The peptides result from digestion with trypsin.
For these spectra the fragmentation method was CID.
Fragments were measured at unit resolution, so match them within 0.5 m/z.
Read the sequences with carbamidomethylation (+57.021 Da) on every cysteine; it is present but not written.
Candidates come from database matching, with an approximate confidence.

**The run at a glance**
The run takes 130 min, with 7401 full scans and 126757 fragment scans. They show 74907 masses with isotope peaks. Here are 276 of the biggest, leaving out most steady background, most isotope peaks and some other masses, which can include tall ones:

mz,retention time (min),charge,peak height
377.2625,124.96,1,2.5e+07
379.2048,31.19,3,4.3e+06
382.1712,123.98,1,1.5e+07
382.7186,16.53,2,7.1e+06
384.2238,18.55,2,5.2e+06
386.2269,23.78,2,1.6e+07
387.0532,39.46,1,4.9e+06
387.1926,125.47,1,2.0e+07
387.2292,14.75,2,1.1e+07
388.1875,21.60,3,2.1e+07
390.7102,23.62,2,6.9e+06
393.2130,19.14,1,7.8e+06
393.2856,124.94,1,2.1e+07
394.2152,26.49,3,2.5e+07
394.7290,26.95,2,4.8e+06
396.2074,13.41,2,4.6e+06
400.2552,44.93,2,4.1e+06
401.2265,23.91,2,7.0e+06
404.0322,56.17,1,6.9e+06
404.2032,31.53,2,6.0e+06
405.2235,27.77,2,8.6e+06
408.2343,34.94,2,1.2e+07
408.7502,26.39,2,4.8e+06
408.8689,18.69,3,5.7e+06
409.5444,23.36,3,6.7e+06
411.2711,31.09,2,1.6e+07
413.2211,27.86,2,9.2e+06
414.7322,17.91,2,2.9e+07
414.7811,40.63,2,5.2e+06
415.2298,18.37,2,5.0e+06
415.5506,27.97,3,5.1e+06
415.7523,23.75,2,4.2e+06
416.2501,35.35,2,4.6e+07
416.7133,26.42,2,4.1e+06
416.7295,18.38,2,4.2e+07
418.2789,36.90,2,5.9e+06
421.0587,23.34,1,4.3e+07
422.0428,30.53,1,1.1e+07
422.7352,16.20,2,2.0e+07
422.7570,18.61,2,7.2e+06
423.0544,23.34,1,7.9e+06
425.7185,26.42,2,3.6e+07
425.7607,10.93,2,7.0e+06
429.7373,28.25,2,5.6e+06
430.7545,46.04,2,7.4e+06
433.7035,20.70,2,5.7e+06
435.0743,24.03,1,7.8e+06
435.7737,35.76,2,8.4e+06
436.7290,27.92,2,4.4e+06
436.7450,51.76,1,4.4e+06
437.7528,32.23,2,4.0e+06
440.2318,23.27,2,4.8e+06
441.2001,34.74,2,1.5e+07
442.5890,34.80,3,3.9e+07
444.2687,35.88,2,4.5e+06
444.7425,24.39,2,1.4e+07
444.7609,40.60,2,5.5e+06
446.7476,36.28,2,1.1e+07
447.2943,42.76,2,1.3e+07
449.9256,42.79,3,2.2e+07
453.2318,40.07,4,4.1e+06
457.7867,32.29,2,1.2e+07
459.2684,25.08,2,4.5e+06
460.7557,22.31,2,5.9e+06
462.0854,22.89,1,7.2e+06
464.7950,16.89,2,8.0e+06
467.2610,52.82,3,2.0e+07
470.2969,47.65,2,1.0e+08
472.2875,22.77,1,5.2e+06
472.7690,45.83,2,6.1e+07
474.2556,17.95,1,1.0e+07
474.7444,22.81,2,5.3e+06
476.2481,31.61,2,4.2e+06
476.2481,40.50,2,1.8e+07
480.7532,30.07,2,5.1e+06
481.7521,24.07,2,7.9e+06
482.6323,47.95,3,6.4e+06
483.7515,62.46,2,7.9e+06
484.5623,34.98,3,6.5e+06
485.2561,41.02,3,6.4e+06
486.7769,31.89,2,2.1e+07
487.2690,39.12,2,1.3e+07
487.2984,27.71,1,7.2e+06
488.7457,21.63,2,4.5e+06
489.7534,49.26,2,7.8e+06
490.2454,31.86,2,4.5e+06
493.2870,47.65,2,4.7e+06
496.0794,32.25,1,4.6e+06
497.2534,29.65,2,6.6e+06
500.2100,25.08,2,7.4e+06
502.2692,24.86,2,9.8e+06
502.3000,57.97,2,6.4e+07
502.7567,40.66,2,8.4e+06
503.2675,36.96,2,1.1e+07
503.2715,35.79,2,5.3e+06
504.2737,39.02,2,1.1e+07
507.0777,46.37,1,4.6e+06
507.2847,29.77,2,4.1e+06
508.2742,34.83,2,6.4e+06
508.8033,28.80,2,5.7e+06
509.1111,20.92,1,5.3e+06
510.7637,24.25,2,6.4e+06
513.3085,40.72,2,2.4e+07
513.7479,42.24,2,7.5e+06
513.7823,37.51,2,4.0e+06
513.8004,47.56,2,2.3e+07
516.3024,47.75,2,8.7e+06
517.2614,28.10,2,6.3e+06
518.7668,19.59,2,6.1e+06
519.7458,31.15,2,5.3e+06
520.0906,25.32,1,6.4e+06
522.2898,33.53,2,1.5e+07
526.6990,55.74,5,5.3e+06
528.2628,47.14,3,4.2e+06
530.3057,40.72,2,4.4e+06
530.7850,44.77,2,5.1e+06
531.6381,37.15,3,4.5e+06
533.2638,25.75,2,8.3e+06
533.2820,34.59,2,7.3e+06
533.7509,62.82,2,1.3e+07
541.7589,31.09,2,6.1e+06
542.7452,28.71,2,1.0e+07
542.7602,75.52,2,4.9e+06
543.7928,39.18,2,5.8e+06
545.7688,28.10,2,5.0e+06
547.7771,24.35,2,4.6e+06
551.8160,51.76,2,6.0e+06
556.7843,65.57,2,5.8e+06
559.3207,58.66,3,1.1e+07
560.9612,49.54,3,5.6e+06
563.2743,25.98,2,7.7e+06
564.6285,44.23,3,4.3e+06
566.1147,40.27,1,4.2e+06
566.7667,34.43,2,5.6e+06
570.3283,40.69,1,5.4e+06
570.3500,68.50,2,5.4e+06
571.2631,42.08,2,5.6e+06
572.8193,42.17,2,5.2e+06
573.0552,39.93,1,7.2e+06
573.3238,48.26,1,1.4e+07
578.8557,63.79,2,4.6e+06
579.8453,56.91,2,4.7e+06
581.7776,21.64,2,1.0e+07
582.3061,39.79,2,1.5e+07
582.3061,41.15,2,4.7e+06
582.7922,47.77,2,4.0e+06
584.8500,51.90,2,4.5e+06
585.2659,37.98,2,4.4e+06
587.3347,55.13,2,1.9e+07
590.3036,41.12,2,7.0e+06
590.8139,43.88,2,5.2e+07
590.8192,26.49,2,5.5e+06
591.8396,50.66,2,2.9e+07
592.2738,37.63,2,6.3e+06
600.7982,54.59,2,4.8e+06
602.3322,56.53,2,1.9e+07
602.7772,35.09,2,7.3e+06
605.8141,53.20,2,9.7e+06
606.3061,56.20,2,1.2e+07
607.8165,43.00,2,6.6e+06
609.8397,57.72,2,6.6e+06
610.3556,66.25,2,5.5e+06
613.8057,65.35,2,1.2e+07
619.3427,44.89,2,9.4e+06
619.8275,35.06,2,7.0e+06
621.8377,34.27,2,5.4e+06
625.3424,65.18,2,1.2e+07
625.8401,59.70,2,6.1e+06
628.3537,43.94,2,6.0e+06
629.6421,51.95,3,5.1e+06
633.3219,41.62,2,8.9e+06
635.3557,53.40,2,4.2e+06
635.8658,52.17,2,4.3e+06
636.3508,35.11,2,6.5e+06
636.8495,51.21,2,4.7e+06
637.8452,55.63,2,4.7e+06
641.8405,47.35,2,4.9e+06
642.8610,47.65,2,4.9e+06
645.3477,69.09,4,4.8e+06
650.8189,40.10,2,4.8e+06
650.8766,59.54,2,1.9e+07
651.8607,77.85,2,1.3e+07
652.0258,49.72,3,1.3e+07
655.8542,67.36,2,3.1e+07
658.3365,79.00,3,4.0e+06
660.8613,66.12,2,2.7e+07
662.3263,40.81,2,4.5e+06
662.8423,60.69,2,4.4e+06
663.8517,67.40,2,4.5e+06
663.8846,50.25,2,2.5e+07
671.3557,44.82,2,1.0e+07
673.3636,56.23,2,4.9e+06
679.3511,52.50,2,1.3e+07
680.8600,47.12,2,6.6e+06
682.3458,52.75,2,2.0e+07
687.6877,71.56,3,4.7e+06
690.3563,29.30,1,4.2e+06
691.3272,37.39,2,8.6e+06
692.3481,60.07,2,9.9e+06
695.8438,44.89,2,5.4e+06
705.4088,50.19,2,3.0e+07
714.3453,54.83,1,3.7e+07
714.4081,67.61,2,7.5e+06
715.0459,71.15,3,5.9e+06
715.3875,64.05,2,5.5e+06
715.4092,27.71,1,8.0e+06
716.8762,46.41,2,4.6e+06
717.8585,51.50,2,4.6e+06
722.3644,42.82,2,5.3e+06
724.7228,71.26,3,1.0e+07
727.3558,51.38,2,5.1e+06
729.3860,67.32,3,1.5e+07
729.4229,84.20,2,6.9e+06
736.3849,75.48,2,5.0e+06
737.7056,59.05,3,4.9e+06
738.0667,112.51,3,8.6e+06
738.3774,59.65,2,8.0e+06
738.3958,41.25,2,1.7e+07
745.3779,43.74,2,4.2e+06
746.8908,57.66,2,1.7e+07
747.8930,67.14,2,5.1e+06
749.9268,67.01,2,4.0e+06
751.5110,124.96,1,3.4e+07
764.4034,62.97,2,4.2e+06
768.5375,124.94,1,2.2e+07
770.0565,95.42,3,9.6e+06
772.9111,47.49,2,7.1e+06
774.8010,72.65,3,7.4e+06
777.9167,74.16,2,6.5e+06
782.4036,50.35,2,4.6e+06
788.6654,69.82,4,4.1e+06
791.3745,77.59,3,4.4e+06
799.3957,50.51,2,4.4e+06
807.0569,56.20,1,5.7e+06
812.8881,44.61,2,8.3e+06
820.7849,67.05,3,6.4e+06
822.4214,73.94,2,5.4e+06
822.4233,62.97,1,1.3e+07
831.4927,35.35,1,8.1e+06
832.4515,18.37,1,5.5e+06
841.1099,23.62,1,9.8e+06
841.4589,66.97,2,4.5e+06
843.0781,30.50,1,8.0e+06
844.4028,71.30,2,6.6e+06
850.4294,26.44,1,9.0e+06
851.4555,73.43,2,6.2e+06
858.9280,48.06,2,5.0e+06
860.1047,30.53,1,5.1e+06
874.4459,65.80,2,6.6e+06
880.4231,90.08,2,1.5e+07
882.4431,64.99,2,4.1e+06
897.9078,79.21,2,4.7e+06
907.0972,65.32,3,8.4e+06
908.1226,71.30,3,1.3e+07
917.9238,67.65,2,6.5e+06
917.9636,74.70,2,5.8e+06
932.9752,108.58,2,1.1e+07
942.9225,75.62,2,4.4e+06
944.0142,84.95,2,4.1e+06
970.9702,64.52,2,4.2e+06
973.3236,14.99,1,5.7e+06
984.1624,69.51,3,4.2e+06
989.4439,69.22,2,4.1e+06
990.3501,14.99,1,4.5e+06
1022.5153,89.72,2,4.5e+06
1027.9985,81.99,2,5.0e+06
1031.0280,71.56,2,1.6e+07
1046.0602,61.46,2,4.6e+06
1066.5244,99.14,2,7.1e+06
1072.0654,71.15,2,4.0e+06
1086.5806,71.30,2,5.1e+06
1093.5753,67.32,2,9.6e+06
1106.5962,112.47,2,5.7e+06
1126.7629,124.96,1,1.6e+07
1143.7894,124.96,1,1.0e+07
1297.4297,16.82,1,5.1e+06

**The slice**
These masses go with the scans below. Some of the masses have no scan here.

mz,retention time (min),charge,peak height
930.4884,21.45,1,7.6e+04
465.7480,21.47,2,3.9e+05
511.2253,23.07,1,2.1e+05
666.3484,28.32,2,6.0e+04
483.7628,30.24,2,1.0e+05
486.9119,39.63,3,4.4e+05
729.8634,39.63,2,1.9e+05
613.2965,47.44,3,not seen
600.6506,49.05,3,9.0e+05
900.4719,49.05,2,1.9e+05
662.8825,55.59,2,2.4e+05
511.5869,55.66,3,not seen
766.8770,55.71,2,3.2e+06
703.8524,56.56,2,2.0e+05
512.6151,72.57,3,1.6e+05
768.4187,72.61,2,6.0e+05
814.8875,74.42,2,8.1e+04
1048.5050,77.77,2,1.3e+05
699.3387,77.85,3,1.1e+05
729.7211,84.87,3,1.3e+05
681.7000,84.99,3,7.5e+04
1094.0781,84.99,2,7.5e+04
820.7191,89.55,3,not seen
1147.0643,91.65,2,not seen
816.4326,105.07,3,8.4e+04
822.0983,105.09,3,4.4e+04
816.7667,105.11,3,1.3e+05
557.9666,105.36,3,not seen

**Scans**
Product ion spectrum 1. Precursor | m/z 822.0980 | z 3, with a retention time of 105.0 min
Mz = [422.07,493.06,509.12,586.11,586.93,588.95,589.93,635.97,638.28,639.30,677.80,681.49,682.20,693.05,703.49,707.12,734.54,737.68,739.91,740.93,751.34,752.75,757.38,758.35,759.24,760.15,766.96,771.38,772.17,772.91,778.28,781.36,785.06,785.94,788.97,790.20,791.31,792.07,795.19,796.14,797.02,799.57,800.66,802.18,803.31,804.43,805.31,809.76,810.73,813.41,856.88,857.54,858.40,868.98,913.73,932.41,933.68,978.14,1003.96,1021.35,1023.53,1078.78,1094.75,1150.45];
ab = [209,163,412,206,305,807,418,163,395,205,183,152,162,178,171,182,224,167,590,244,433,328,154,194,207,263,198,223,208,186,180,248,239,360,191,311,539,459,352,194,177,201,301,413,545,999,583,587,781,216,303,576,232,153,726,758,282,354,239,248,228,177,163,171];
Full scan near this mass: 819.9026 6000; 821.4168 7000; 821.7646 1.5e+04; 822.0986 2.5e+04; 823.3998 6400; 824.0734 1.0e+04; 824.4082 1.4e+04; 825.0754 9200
Suggested sequence: IGNDASQFVGPTVLSLLLESM(ox)QK picked at isotope +1, 0.90
Fragment annotation: 932.41 = b9; 913.73 = b18++; 751.34 = y6; 509.12 = y4; 638.28 = y5; 978.14 = b19++; 856.88 = b17++; 800.66 = b16++; 422.07 = y3; 639.30 = y5 iso1

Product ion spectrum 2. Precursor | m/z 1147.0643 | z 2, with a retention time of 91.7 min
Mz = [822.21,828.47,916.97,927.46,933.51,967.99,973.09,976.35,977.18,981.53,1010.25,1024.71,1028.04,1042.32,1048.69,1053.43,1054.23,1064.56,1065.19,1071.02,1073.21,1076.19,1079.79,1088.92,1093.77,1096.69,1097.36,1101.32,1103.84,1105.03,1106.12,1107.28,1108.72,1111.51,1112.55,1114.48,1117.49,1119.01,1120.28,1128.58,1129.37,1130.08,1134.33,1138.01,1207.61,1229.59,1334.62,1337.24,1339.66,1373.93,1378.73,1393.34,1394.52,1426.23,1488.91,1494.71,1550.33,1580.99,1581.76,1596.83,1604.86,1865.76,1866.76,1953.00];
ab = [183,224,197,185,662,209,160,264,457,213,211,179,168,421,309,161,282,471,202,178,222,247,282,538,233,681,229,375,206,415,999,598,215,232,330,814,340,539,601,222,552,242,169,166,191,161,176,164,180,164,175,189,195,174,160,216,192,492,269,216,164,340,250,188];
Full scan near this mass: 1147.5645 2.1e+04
Suggested sequence: NLLSPSTPFFFN(deam)TLYDPYR, 0.25
Fragment annotation: 933.51 = y15++; 1580.99 = y12 or b14; 977.18 = y16++; 1865.76 = y15; 1866.76 = y15 iso1; 1953.00 = y16; 927.46 = y7; 1024.71 = y8-H2O or y17-H2O++

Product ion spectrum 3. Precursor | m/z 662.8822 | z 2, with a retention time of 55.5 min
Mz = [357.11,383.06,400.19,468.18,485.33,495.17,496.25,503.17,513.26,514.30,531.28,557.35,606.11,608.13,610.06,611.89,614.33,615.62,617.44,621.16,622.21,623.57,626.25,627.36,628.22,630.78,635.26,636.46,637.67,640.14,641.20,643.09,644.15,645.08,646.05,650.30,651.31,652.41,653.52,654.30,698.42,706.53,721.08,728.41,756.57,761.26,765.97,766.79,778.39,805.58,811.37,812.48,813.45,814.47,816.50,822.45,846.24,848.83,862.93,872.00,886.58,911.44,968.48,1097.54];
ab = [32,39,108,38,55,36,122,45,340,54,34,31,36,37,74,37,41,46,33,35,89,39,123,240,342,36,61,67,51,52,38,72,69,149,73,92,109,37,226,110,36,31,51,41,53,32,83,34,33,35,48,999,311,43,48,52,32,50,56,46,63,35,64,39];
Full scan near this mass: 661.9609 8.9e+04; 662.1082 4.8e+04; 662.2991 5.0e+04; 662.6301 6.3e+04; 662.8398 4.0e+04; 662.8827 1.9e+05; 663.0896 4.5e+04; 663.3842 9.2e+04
Suggested sequence: INEGVPLVNLTR, 0.99
Fragment annotation: 812.48 = y7; 513.26 = b5; 813.45 = y7 iso1; 653.52 = p-H2O++; 496.25 = b5-NH3; 968.48 = y9; 514.30 = b5 iso1; 822.45 = b8; 503.17 = y4; 1097.54 = y10; 495.17 = b5-H2O; 698.42 = y6-NH3; 911.44 = y8; 357.11 = b3

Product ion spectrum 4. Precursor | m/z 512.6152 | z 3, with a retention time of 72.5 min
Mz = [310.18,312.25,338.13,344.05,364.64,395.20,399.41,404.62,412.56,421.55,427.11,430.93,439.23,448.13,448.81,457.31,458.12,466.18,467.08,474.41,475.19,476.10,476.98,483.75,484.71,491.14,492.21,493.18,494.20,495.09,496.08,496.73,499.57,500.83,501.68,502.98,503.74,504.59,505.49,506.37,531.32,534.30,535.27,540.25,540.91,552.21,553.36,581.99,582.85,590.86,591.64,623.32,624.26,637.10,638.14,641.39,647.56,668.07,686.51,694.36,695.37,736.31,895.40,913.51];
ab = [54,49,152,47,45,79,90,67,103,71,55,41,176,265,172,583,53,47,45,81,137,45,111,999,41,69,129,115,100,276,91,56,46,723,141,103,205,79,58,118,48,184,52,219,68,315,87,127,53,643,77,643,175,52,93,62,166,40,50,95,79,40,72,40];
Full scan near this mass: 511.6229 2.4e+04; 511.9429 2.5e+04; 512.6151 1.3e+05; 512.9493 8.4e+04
Suggested sequence: EIITIASNALDTFK, 0.99
Fragment annotation: 483.75 = y9++; 590.86 = y11++; 623.32 = y5; 457.31 = b4 or b9++; 552.21 = b5-H2O; 448.13 = y8++ or b9-H2O++; 540.25 = y10++; 439.23 = b4-H2O or y8-H2O++; 624.26 = y5 iso1; 647.56 = y12++; 338.13 = b3-H2O; 492.21 = y4-H2O; 581.99 = y11-H2O++; 694.36 = y6; 553.36 = b5-H2O iso1; 395.20 = y3; 895.40 = y8; 641.39 = b6; 913.51 = b9

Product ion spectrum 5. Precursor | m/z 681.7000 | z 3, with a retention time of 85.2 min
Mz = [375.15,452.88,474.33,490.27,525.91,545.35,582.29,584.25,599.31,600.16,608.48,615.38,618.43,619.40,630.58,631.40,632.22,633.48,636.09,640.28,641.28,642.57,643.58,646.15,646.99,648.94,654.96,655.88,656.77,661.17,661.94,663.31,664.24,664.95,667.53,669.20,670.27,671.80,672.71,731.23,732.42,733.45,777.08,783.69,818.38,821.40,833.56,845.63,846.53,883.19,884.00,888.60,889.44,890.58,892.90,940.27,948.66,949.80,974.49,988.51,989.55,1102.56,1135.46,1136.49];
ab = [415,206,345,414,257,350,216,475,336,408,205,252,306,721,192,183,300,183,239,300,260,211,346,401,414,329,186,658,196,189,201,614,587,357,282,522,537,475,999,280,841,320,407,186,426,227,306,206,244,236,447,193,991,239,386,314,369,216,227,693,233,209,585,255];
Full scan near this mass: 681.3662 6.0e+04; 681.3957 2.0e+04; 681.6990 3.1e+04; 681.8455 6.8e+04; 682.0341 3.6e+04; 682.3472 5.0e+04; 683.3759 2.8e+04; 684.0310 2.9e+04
Suggested sequence: EKPAQDASLQELLEIVMK picked at isotope +1, 0.99
Fragment annotation: 732.42 = y6; 619.40 = y5; 655.88 = b12++; 669.20 = b6; 490.27 = y4; 777.08 = b14++; 892.90 = y16++; 948.66 = b17++; 599.31 = b11++; 733.45 = y6 iso1; 833.56 = b15++; 525.91 = b10-H2O++; 883.19 = b16++; 974.49 = y8; 1102.56 = y9; 845.63 = y7; 608.48 = y10++

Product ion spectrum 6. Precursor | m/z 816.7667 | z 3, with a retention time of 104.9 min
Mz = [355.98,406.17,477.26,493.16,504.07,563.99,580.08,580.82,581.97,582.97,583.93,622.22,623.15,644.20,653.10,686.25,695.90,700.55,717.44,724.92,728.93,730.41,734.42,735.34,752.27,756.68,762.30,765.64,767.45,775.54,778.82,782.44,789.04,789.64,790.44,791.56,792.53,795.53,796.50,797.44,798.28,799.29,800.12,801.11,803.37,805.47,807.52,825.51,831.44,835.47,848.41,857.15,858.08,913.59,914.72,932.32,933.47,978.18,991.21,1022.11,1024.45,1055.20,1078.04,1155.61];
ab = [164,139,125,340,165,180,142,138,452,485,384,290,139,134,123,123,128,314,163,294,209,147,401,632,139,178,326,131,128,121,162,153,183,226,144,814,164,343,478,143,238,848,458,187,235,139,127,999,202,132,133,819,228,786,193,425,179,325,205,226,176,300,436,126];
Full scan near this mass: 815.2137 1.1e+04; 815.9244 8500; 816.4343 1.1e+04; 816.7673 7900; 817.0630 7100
Suggested sequence: IGNDASQFVGPTVLSLLLESMQK picked at isotope +1, 0.90
Fragment annotation: 857.15 = b17++; 791.56 = b16-H2O++; 913.59 = b18++; 735.34 = y6; 1078.04 = b21-H2O++; 932.32 = b9; 493.16 = y4; 978.18 = b19++; 700.55 = b14++; 622.22 = y5; 831.44 = y7-NH3; 933.47 = b9 iso1; 1024.45 = y19++; 406.17 = y3; 623.15 = y5 iso1; 848.41 = y7; 686.25 = b7

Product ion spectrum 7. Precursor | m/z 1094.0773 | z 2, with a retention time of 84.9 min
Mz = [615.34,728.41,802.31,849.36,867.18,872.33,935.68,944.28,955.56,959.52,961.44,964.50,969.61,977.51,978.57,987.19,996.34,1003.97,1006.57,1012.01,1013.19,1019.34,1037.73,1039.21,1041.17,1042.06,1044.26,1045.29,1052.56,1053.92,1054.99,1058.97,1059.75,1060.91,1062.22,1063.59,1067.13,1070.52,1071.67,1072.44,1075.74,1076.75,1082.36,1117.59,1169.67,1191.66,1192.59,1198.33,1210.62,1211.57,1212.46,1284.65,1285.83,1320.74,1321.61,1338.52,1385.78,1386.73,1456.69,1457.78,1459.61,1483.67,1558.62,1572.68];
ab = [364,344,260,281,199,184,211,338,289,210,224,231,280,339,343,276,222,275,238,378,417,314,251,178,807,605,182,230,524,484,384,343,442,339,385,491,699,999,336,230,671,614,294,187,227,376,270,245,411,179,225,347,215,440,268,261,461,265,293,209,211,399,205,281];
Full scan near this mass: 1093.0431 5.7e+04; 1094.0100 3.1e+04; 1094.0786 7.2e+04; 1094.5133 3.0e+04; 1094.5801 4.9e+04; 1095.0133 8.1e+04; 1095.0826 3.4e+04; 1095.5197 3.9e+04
Suggested sequence: DVGQETTATDVTQILNLAVAK, 0.90
Fragment annotation: 1070.52 = y10; 1385.78 = y13; 615.34 = y6; 1284.65 = y12; 728.41 = y7; 1071.67 = y10 iso1; 1456.69 = y14; 1572.68 = b15; 969.61 = y9; 987.19 = y19++; 1386.73 = y13 iso1; 802.31 = b8; 1169.67 = y11; 1285.83 = y12 iso1; 1459.61 = b14; 1457.78 = y14 iso1; 1117.59 = b11

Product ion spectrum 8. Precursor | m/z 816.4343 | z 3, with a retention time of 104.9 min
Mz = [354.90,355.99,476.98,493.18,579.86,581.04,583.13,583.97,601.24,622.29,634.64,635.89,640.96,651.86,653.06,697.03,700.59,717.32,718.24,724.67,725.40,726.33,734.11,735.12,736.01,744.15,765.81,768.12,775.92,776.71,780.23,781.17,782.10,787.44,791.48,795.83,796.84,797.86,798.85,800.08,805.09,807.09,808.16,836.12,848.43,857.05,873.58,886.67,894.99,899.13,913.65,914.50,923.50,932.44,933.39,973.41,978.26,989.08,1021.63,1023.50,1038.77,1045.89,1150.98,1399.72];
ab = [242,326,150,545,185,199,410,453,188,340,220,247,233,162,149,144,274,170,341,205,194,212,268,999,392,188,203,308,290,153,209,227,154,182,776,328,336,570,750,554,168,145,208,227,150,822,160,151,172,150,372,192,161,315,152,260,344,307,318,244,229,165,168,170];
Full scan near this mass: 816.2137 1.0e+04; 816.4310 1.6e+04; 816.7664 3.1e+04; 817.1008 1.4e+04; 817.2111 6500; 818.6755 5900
Suggested sequence: IGNDASQFVGPTVLSLLLESMQK, 0.90
Fragment annotation: 735.12 = y6; 857.05 = b17++; 791.48 = b16-H2O++; 493.18 = y4; 736.01 = y6 iso1; 913.65 = b18++; 978.26 = b19++; 622.29 = y5; 1021.63 = b20++; 932.44 = b9; 989.08 = y18++; 700.59 = b14++; 808.16 = y15++; 744.15 = b15++; 1399.72 = b14; 717.32 = y6-H2O; 1150.98 = b22++; 933.39 = b9 iso1; 848.43 = y7

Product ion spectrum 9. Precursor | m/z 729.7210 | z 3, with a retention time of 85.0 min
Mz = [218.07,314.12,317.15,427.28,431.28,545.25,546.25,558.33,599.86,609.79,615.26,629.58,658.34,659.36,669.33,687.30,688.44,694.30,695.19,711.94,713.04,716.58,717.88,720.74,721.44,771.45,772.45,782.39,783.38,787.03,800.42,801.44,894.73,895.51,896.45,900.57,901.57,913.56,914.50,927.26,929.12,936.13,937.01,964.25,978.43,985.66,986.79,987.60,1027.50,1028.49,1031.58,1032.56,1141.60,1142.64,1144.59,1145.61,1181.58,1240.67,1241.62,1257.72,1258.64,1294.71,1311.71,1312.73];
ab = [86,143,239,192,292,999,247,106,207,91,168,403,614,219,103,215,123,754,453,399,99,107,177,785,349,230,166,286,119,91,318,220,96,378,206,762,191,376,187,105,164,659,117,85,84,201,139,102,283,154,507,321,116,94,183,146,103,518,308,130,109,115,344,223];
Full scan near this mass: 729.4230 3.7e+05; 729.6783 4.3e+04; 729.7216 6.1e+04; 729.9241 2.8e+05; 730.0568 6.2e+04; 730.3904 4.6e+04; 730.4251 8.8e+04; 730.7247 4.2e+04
Suggested sequence: DVGQETTATDVTQILNLAVAK, 0.90
Fragment annotation: 900.57 = b17++; 936.13 = b18++; 721.44 = b14-H2O++; 317.15 = y3; 985.66 = b19++; 615.26 = y6; 894.73 = y17++; 787.03 = b15++; 609.79 = b12++; 218.07 = y2

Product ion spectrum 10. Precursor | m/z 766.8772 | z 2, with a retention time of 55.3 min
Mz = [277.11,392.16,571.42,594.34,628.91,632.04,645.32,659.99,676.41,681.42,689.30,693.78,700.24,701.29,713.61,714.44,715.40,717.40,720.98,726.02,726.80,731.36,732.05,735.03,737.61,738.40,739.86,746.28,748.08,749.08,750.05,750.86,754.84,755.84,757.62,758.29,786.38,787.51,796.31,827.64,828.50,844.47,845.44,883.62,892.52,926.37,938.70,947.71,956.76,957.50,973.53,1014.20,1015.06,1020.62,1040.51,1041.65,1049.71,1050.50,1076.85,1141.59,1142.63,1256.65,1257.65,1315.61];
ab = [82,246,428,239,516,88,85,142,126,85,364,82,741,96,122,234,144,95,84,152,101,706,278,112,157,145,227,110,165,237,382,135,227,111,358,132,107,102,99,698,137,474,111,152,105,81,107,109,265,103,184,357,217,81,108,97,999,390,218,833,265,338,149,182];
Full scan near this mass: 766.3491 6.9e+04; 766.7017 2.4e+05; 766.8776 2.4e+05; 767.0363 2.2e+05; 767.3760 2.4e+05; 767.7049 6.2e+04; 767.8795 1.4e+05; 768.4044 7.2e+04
Suggested sequence: FEDPAEGEDVLIAK, 0.99
Fragment annotation: 1141.59 = y11; 628.91 = y12++; 844.47 = y8; 571.42 = y11++; 689.30 = b6; 757.62 = p-H2O++; 1256.65 = y12; 1142.63 = y11 iso1; 392.16 = b3; 973.53 = y9; 1315.61 = b12; 1257.65 = y12 iso1; 845.44 = y8 iso1; 746.28 = b7; 787.51 = y7; 277.11 = b2

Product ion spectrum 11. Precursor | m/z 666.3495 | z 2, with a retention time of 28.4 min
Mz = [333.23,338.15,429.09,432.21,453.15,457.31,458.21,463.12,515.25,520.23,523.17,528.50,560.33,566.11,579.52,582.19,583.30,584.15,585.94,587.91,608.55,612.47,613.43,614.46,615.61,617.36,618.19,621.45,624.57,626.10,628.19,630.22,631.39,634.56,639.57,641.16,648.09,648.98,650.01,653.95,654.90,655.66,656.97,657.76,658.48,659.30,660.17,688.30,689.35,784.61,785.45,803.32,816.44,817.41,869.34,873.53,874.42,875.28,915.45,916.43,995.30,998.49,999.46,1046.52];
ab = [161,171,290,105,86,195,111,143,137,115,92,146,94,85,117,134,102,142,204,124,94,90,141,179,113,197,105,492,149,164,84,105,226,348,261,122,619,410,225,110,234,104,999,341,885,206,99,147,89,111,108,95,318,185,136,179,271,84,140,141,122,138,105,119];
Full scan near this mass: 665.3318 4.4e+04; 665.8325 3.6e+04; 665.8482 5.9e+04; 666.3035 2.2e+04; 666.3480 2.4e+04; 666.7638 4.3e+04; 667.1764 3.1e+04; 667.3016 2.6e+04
Suggested sequence: VGQMVQQQVSAR picked at isotope +1, 0.99
Fragment annotation: 656.97 = p-H2O++; 816.44 = y7; 817.41 = y7 iso1; 333.23 = y3; 688.30 = y6; 915.45 = y8; 998.49 = b9; 515.25 = b5; 587.91 = y10++; 1046.52 = y9; 432.21 = y4; 999.46 = b9 iso1; 560.33 = y5

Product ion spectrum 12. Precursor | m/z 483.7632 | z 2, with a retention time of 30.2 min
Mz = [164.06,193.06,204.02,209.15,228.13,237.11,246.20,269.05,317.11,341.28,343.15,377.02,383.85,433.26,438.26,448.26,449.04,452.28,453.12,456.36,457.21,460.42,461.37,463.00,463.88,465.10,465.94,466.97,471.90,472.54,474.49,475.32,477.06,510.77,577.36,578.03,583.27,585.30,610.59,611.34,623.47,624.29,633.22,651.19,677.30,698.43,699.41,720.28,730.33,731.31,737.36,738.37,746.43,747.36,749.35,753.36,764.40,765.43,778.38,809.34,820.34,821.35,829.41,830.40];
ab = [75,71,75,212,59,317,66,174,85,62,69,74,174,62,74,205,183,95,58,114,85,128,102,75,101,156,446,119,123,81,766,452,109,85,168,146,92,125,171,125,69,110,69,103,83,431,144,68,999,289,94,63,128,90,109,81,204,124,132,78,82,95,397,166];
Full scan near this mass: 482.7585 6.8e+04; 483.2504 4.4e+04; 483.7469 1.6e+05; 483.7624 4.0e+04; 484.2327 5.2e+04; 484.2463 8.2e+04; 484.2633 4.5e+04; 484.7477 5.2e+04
Suggested sequence: HMLELAPR, 0.85
Fragment annotation: 474.49 = p-H2O++; 698.43 = y6; 829.41 = y7; 269.05 = b2; 830.40 = y7 iso1; 699.41 = y6 iso1; 585.30 = y5; 456.36 = y4; 624.29 = b5; 677.30 = b6-H2O; 438.26 = y4-H2O; 343.15 = y3

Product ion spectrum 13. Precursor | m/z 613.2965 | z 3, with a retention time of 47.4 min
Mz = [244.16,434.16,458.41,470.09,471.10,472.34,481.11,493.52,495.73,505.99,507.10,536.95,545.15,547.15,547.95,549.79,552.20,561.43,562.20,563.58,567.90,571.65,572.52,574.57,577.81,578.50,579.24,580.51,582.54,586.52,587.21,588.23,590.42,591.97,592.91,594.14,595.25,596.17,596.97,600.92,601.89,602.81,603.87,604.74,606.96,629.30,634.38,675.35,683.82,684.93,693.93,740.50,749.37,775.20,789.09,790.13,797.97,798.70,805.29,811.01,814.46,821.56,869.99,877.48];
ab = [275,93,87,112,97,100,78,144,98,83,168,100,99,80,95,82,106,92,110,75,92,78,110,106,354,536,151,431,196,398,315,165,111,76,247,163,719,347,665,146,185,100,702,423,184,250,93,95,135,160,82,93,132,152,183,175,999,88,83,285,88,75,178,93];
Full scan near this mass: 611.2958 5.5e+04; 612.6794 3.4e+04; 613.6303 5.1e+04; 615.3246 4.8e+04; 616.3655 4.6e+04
Suggested sequence: VPTSHYEFGANYIDPK, 0.85
Fragment annotation: 797.97 = b14++; 580.51 = y15+++; 244.16 = y2; 869.99 = y15++; 683.82 = b12++; 749.37 = y6; 472.34 = y4; 740.50 = b13++; 877.48 = y8; 814.46 = b7; 481.11 = b8++; 821.56 = y14++

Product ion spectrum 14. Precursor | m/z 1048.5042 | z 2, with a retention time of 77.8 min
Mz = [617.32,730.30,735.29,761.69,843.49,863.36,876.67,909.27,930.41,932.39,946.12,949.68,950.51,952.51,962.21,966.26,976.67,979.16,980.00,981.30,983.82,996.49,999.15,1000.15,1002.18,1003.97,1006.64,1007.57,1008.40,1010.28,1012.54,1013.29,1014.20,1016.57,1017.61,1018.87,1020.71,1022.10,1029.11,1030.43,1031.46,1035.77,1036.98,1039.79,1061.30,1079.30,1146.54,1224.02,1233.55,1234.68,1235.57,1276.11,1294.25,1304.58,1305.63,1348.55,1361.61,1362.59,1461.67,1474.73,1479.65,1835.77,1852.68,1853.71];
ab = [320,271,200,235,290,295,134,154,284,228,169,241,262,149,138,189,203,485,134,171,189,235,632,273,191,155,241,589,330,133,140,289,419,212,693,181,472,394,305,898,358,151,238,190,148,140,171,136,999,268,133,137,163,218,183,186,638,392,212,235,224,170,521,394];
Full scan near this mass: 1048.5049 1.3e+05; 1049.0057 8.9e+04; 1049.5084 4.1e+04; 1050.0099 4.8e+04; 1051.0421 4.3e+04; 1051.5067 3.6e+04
Suggested sequence: MFVDELGASESSLLNCVPK, 0.99
Fragment annotation: 1233.55 = y11; 1017.61 = y9; 1361.61 = y13; 1852.68 = b17; 1853.71 = b17 iso1; 1362.59 = y13 iso1; 617.32 = y5; 863.36 = b8; 843.49 = y7; 930.41 = y8; 730.30 = y6; 1234.68 = y11 iso1; 950.51 = b9; 1474.73 = y14; 932.39 = b9-H2O; 1479.65 = b14; 1304.58 = y12; 1461.67 = b14-H2O; 735.29 = b6; 1039.79 = p-H2O++; 1348.55 = b13-H2O; 1305.63 = y12 iso1; 1146.54 = y10; 1835.77 = b17-NH3; 1061.30 = b10-H2O; 1079.30 = b10

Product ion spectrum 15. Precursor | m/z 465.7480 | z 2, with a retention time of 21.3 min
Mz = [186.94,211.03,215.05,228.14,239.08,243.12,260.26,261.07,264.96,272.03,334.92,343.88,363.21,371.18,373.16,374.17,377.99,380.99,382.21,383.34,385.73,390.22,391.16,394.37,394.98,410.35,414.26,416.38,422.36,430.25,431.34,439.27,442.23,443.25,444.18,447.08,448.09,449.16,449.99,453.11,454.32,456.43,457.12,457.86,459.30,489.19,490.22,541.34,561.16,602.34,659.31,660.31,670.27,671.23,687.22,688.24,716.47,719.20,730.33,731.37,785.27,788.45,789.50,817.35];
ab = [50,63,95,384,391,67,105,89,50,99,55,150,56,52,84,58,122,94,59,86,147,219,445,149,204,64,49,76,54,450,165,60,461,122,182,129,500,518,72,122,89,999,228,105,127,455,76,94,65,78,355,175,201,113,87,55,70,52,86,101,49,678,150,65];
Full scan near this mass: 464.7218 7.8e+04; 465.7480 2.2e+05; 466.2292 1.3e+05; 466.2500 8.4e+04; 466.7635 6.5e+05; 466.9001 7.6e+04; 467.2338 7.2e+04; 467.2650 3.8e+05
Suggested sequence: AAEGLVEGGK, 0.99
Fragment annotation: 456.43 = p-H2O++; 788.45 = y8; 442.23 = b5; 489.19 = y5; 430.25 = y9++; 659.31 = y7; 390.22 = y4; 394.98 = y8++; 670.27 = b7; 660.31 = y7 iso1; 789.50 = y8 iso1; 443.25 = b5 iso1; 671.23 = b7 iso1; 272.03 = b3; 541.34 = b6; 373.16 = y4-NH3; 602.34 = y6; 490.22 = y5 iso1; 243.12 = y3-H2O; 414.26 = a5

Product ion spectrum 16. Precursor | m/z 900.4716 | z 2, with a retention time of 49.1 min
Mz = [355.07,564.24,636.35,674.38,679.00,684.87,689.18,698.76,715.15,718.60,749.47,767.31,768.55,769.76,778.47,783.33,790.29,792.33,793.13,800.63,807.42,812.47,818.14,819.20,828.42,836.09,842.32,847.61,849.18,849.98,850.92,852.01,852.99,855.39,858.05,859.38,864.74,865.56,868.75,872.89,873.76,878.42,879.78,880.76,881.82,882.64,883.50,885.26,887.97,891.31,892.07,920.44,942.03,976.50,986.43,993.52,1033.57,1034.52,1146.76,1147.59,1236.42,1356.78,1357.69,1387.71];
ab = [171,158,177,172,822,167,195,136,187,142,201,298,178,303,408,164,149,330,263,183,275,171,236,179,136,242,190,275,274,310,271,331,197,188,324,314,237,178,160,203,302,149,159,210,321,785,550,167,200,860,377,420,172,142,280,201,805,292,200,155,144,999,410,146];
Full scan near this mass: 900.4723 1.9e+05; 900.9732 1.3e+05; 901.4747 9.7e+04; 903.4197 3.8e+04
Suggested sequence: EDQAPLILIQDSDSKK, 0.99
Fragment annotation: 1356.78 = y12; 891.31 = p-H2O++; 679.00 = y12++; 1033.57 = y9; 920.44 = y8; 1357.69 = y12 iso1; 778.47 = y14++; 767.31 = b7; 1034.52 = y9 iso1; 807.42 = y7; 836.09 = y15++; 749.47 = b7-H2O; 993.52 = b9; 1146.76 = y10; 636.35 = b6-H2O; 355.07 = b3-H2O; 564.24 = y5; 1147.59 = y10 iso1; 976.50 = b9-NH3

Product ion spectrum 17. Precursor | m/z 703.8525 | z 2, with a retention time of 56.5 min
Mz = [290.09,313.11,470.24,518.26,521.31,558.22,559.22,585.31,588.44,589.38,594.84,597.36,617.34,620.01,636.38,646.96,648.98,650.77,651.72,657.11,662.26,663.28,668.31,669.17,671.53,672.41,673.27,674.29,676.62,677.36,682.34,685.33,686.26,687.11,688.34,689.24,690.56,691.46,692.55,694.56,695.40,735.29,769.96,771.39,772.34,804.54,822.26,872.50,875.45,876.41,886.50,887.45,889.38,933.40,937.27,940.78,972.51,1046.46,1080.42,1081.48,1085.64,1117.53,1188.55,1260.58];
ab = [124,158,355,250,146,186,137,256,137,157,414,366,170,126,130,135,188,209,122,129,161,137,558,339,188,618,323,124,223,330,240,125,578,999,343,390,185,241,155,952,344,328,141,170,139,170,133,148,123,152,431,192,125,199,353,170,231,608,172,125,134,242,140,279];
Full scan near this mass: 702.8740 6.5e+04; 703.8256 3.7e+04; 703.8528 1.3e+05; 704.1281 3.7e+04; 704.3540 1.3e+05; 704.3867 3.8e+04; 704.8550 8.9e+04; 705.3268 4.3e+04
Suggested sequence: AFAACDVSDPLLK, 0.99
Fragment annotation: 694.56 = p-H2O++; 672.41 = y6; 1046.46 = y9; 668.31 = y12++; 886.50 = y8; 594.84 = y11++; 470.24 = y4; 937.27 = b9; 735.29 = b7; 673.27 = y6 iso1; 1260.58 = b12; 585.31 = y5; 1117.53 = y10; 887.45 = y8 iso1; 771.39 = y7; 521.31 = b5; 1188.55 = y11; 822.26 = b8; 290.09 = b3

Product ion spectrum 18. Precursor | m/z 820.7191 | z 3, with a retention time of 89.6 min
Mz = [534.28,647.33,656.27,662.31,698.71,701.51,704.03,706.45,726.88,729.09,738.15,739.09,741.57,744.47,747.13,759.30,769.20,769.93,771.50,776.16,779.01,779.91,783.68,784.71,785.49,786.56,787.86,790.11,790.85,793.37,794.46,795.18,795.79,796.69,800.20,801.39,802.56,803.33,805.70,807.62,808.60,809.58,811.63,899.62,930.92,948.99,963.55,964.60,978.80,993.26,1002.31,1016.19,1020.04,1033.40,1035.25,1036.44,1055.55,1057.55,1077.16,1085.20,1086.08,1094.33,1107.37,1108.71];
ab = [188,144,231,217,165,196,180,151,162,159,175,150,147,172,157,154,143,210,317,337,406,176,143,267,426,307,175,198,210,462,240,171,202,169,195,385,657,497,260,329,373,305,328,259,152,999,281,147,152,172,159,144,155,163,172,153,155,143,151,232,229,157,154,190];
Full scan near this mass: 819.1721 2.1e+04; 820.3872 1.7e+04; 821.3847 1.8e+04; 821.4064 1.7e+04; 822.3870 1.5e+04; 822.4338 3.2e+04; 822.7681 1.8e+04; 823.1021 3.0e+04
Suggested sequence: KEAALVEFFMDDCLQQLMDR picked at isotope +1, 0.99
Fragment annotation: 779.01 = b13++; 963.55 = b16++; 899.62 = b15++; 662.31 = y5; 534.28 = y4; 1020.04 = b17++; 647.33 = y10++

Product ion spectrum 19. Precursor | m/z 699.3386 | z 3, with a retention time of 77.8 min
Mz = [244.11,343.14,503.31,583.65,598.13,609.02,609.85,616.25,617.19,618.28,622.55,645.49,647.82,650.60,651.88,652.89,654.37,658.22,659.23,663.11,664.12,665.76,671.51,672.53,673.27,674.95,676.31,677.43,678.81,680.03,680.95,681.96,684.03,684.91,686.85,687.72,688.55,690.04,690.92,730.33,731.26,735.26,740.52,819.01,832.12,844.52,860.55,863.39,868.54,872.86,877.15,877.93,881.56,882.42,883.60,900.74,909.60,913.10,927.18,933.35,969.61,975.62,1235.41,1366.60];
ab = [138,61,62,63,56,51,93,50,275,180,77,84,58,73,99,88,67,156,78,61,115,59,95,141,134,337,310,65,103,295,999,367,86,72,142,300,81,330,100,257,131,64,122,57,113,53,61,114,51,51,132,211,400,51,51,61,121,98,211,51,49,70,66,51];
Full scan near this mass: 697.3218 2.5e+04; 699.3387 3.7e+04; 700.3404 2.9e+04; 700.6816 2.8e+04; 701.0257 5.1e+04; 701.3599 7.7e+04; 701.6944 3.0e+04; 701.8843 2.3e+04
The same neutral mass as scan 14, in a different charge state and at about the same time. Shared peaks include that scan's b6, b8, y5 and y6.
Suggested sequence: MFVDELGASESSLLNCVPK, 0.99
Fragment annotation: 680.95 = y13++; 674.95 = b13-H2O++; 617.19 = y5; 730.33 = y6; 927.18 = b17++; 672.53 = y13-H2O++; 244.11 = y2; 731.26 = y6 iso1; 740.52 = b14++; 909.60 = y17++; 863.39 = b8; 684.03 = b13++; 975.62 = b18++; 1235.41 = b12-H2O; 735.26 = b6; 583.65 = b11++; 503.31 = y4; 343.14 = y3; 868.54 = b16-H2O++; 1366.60 = b13

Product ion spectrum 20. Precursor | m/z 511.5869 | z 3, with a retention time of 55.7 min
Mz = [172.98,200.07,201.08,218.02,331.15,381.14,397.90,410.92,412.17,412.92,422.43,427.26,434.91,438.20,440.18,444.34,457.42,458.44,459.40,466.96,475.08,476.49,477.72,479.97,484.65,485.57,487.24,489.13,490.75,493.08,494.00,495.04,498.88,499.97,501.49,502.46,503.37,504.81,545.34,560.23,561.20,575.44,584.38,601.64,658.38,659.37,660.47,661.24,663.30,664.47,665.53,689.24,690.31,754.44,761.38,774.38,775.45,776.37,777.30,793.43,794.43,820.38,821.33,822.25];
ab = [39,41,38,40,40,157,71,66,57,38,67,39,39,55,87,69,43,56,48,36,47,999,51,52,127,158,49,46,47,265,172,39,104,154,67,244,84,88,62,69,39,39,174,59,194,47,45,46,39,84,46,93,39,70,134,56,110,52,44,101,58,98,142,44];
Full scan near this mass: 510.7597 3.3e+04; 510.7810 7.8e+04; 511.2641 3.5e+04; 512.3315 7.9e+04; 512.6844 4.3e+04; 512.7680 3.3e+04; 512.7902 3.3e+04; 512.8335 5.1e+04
Suggested sequence: FEDPAEGEDVLIAK, 0.90
Fragment annotation: 658.38 = y6; 689.24 = b6; 444.34 = y4; 560.23 = b5; 659.37 = y6 iso1; 489.13 = b4; 331.15 = y3; 218.02 = y2; 690.31 = b6 iso1

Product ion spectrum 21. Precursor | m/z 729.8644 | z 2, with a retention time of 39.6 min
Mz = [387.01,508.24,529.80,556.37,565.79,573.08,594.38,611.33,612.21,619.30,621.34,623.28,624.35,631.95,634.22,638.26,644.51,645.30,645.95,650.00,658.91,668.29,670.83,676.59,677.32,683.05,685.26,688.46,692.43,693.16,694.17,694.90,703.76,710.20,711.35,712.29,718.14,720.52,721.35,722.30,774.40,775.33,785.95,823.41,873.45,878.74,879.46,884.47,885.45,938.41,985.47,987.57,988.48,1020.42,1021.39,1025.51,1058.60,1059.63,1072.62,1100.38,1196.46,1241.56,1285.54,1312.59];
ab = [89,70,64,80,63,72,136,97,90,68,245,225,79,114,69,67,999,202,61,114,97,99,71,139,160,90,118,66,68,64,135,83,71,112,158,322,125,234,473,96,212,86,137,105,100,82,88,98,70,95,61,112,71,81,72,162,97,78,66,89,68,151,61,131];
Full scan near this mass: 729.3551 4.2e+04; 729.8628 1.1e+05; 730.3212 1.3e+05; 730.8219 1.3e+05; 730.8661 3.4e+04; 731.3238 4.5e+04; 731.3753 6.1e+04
Suggested sequence: AAEEANVYHDLVK, 0.99
Fragment annotation: 774.40 = y6; 594.38 = y10++ or y5-NH3; 1312.59 = b12; 685.26 = b7; 987.57 = y8; 873.45 = y7; 668.29 = b7-NH3; 658.91 = y11++; 611.33 = y5; 1058.60 = y9; 1100.38 = b10; 775.33 = y6 iso1; 1059.63 = y9 iso1; 988.48 = y8 iso1; 1196.46 = b11-NH3; 529.80 = y9++; 985.47 = b9

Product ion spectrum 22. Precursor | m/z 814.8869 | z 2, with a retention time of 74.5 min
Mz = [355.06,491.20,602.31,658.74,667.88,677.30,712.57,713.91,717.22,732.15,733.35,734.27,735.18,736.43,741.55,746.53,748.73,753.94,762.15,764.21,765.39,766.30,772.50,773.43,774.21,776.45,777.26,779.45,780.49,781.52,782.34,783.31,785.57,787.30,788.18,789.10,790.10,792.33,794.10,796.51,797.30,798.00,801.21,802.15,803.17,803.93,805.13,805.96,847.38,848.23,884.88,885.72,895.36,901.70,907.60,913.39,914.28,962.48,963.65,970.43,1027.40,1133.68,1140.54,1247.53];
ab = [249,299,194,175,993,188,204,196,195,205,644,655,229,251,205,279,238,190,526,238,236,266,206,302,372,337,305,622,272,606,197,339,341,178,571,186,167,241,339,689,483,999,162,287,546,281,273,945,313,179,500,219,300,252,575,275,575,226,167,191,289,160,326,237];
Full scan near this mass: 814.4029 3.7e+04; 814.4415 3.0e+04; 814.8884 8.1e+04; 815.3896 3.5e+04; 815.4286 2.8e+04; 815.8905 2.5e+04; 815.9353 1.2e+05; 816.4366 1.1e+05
Suggested sequence: FFSN(deam)GLDIGWAGTSR, 0.85
Fragment annotation: 667.88 = y13++; 805.96 = p-H2O++; 734.27 = y7; 847.38 = y8; 895.36 = b8; 491.20 = y5; 764.21 = b7-H2O; 1247.53 = y12; 735.18 = y7 iso1; 962.48 = y9; 741.55 = y14++; 717.22 = y7-NH3; 677.30 = y6; 848.23 = y8 iso1; 963.65 = y9 iso1

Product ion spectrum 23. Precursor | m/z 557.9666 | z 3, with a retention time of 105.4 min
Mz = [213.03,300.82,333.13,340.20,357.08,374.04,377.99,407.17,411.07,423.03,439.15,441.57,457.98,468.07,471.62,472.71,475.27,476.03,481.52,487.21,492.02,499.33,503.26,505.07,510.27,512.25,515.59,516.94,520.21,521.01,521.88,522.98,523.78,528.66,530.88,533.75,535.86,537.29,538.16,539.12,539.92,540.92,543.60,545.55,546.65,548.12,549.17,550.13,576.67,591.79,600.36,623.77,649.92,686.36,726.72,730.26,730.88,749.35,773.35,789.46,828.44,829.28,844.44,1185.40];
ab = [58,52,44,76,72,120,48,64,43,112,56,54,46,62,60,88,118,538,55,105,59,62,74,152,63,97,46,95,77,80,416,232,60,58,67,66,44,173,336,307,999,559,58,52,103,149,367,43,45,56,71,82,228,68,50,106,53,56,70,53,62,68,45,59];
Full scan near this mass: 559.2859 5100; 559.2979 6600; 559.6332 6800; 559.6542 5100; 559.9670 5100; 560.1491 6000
Suggested sequence: SDIDWLVGWILAQR, 0.15; YHIGEIDASTIPAKR picked at isotope +1, 0.15
Fragment annotation for the first candidate: 649.92 = b11++; 374.04 = y3; 730.26 = b6; 487.21 = y4; 357.08 = y3-NH3; 600.36 = y5; 829.28 = b7; 471.62 = y8++; 1185.40 = b10; 749.35 = b13++

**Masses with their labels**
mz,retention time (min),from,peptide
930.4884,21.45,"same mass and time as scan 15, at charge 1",AAEGLVEGGK
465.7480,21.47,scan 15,AAEGLVEGGK
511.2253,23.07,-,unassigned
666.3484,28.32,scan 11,VGQMVQQQVSAR picked at isotope +1
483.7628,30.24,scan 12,HMLELAPR
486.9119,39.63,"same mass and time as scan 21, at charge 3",AAEEANVYHDLVK
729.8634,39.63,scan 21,AAEEANVYHDLVK
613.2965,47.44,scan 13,VPTSHYEFGANYIDPK
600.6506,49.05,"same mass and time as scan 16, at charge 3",EDQAPLILIQDSDSKK
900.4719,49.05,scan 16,EDQAPLILIQDSDSKK
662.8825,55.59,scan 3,INEGVPLVNLTR
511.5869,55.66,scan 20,FEDPAEGEDVLIAK
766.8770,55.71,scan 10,FEDPAEGEDVLIAK
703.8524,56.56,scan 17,AFAACDVSDPLLK
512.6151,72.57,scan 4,EIITIASNALDTFK
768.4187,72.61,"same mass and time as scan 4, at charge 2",EIITIASNALDTFK
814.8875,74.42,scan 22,FFSN(deam)GLDIGWAGTSR
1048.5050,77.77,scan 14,MFVDELGASESSLLNCVPK
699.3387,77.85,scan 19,MFVDELGASESSLLNCVPK
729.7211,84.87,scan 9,DVGQETTATDVTQILNLAVAK
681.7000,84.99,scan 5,EKPAQDASLQELLEIVMK picked at isotope +1
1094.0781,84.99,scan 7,DVGQETTATDVTQILNLAVAK
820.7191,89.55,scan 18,KEAALVEFFMDDCLQQLMDR picked at isotope +1
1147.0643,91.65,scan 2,NLLSPSTPFFFN(deam)TLYDPYR (only a guess)
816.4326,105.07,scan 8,IGNDASQFVGPTVLSLLLESMQK
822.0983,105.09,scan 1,IGNDASQFVGPTVLSLLLESM(ox)QK picked at isotope +1
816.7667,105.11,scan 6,IGNDASQFVGPTVLSLLLESMQK picked at isotope +1
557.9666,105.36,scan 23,SDIDWLVGWILAQR (only a guess)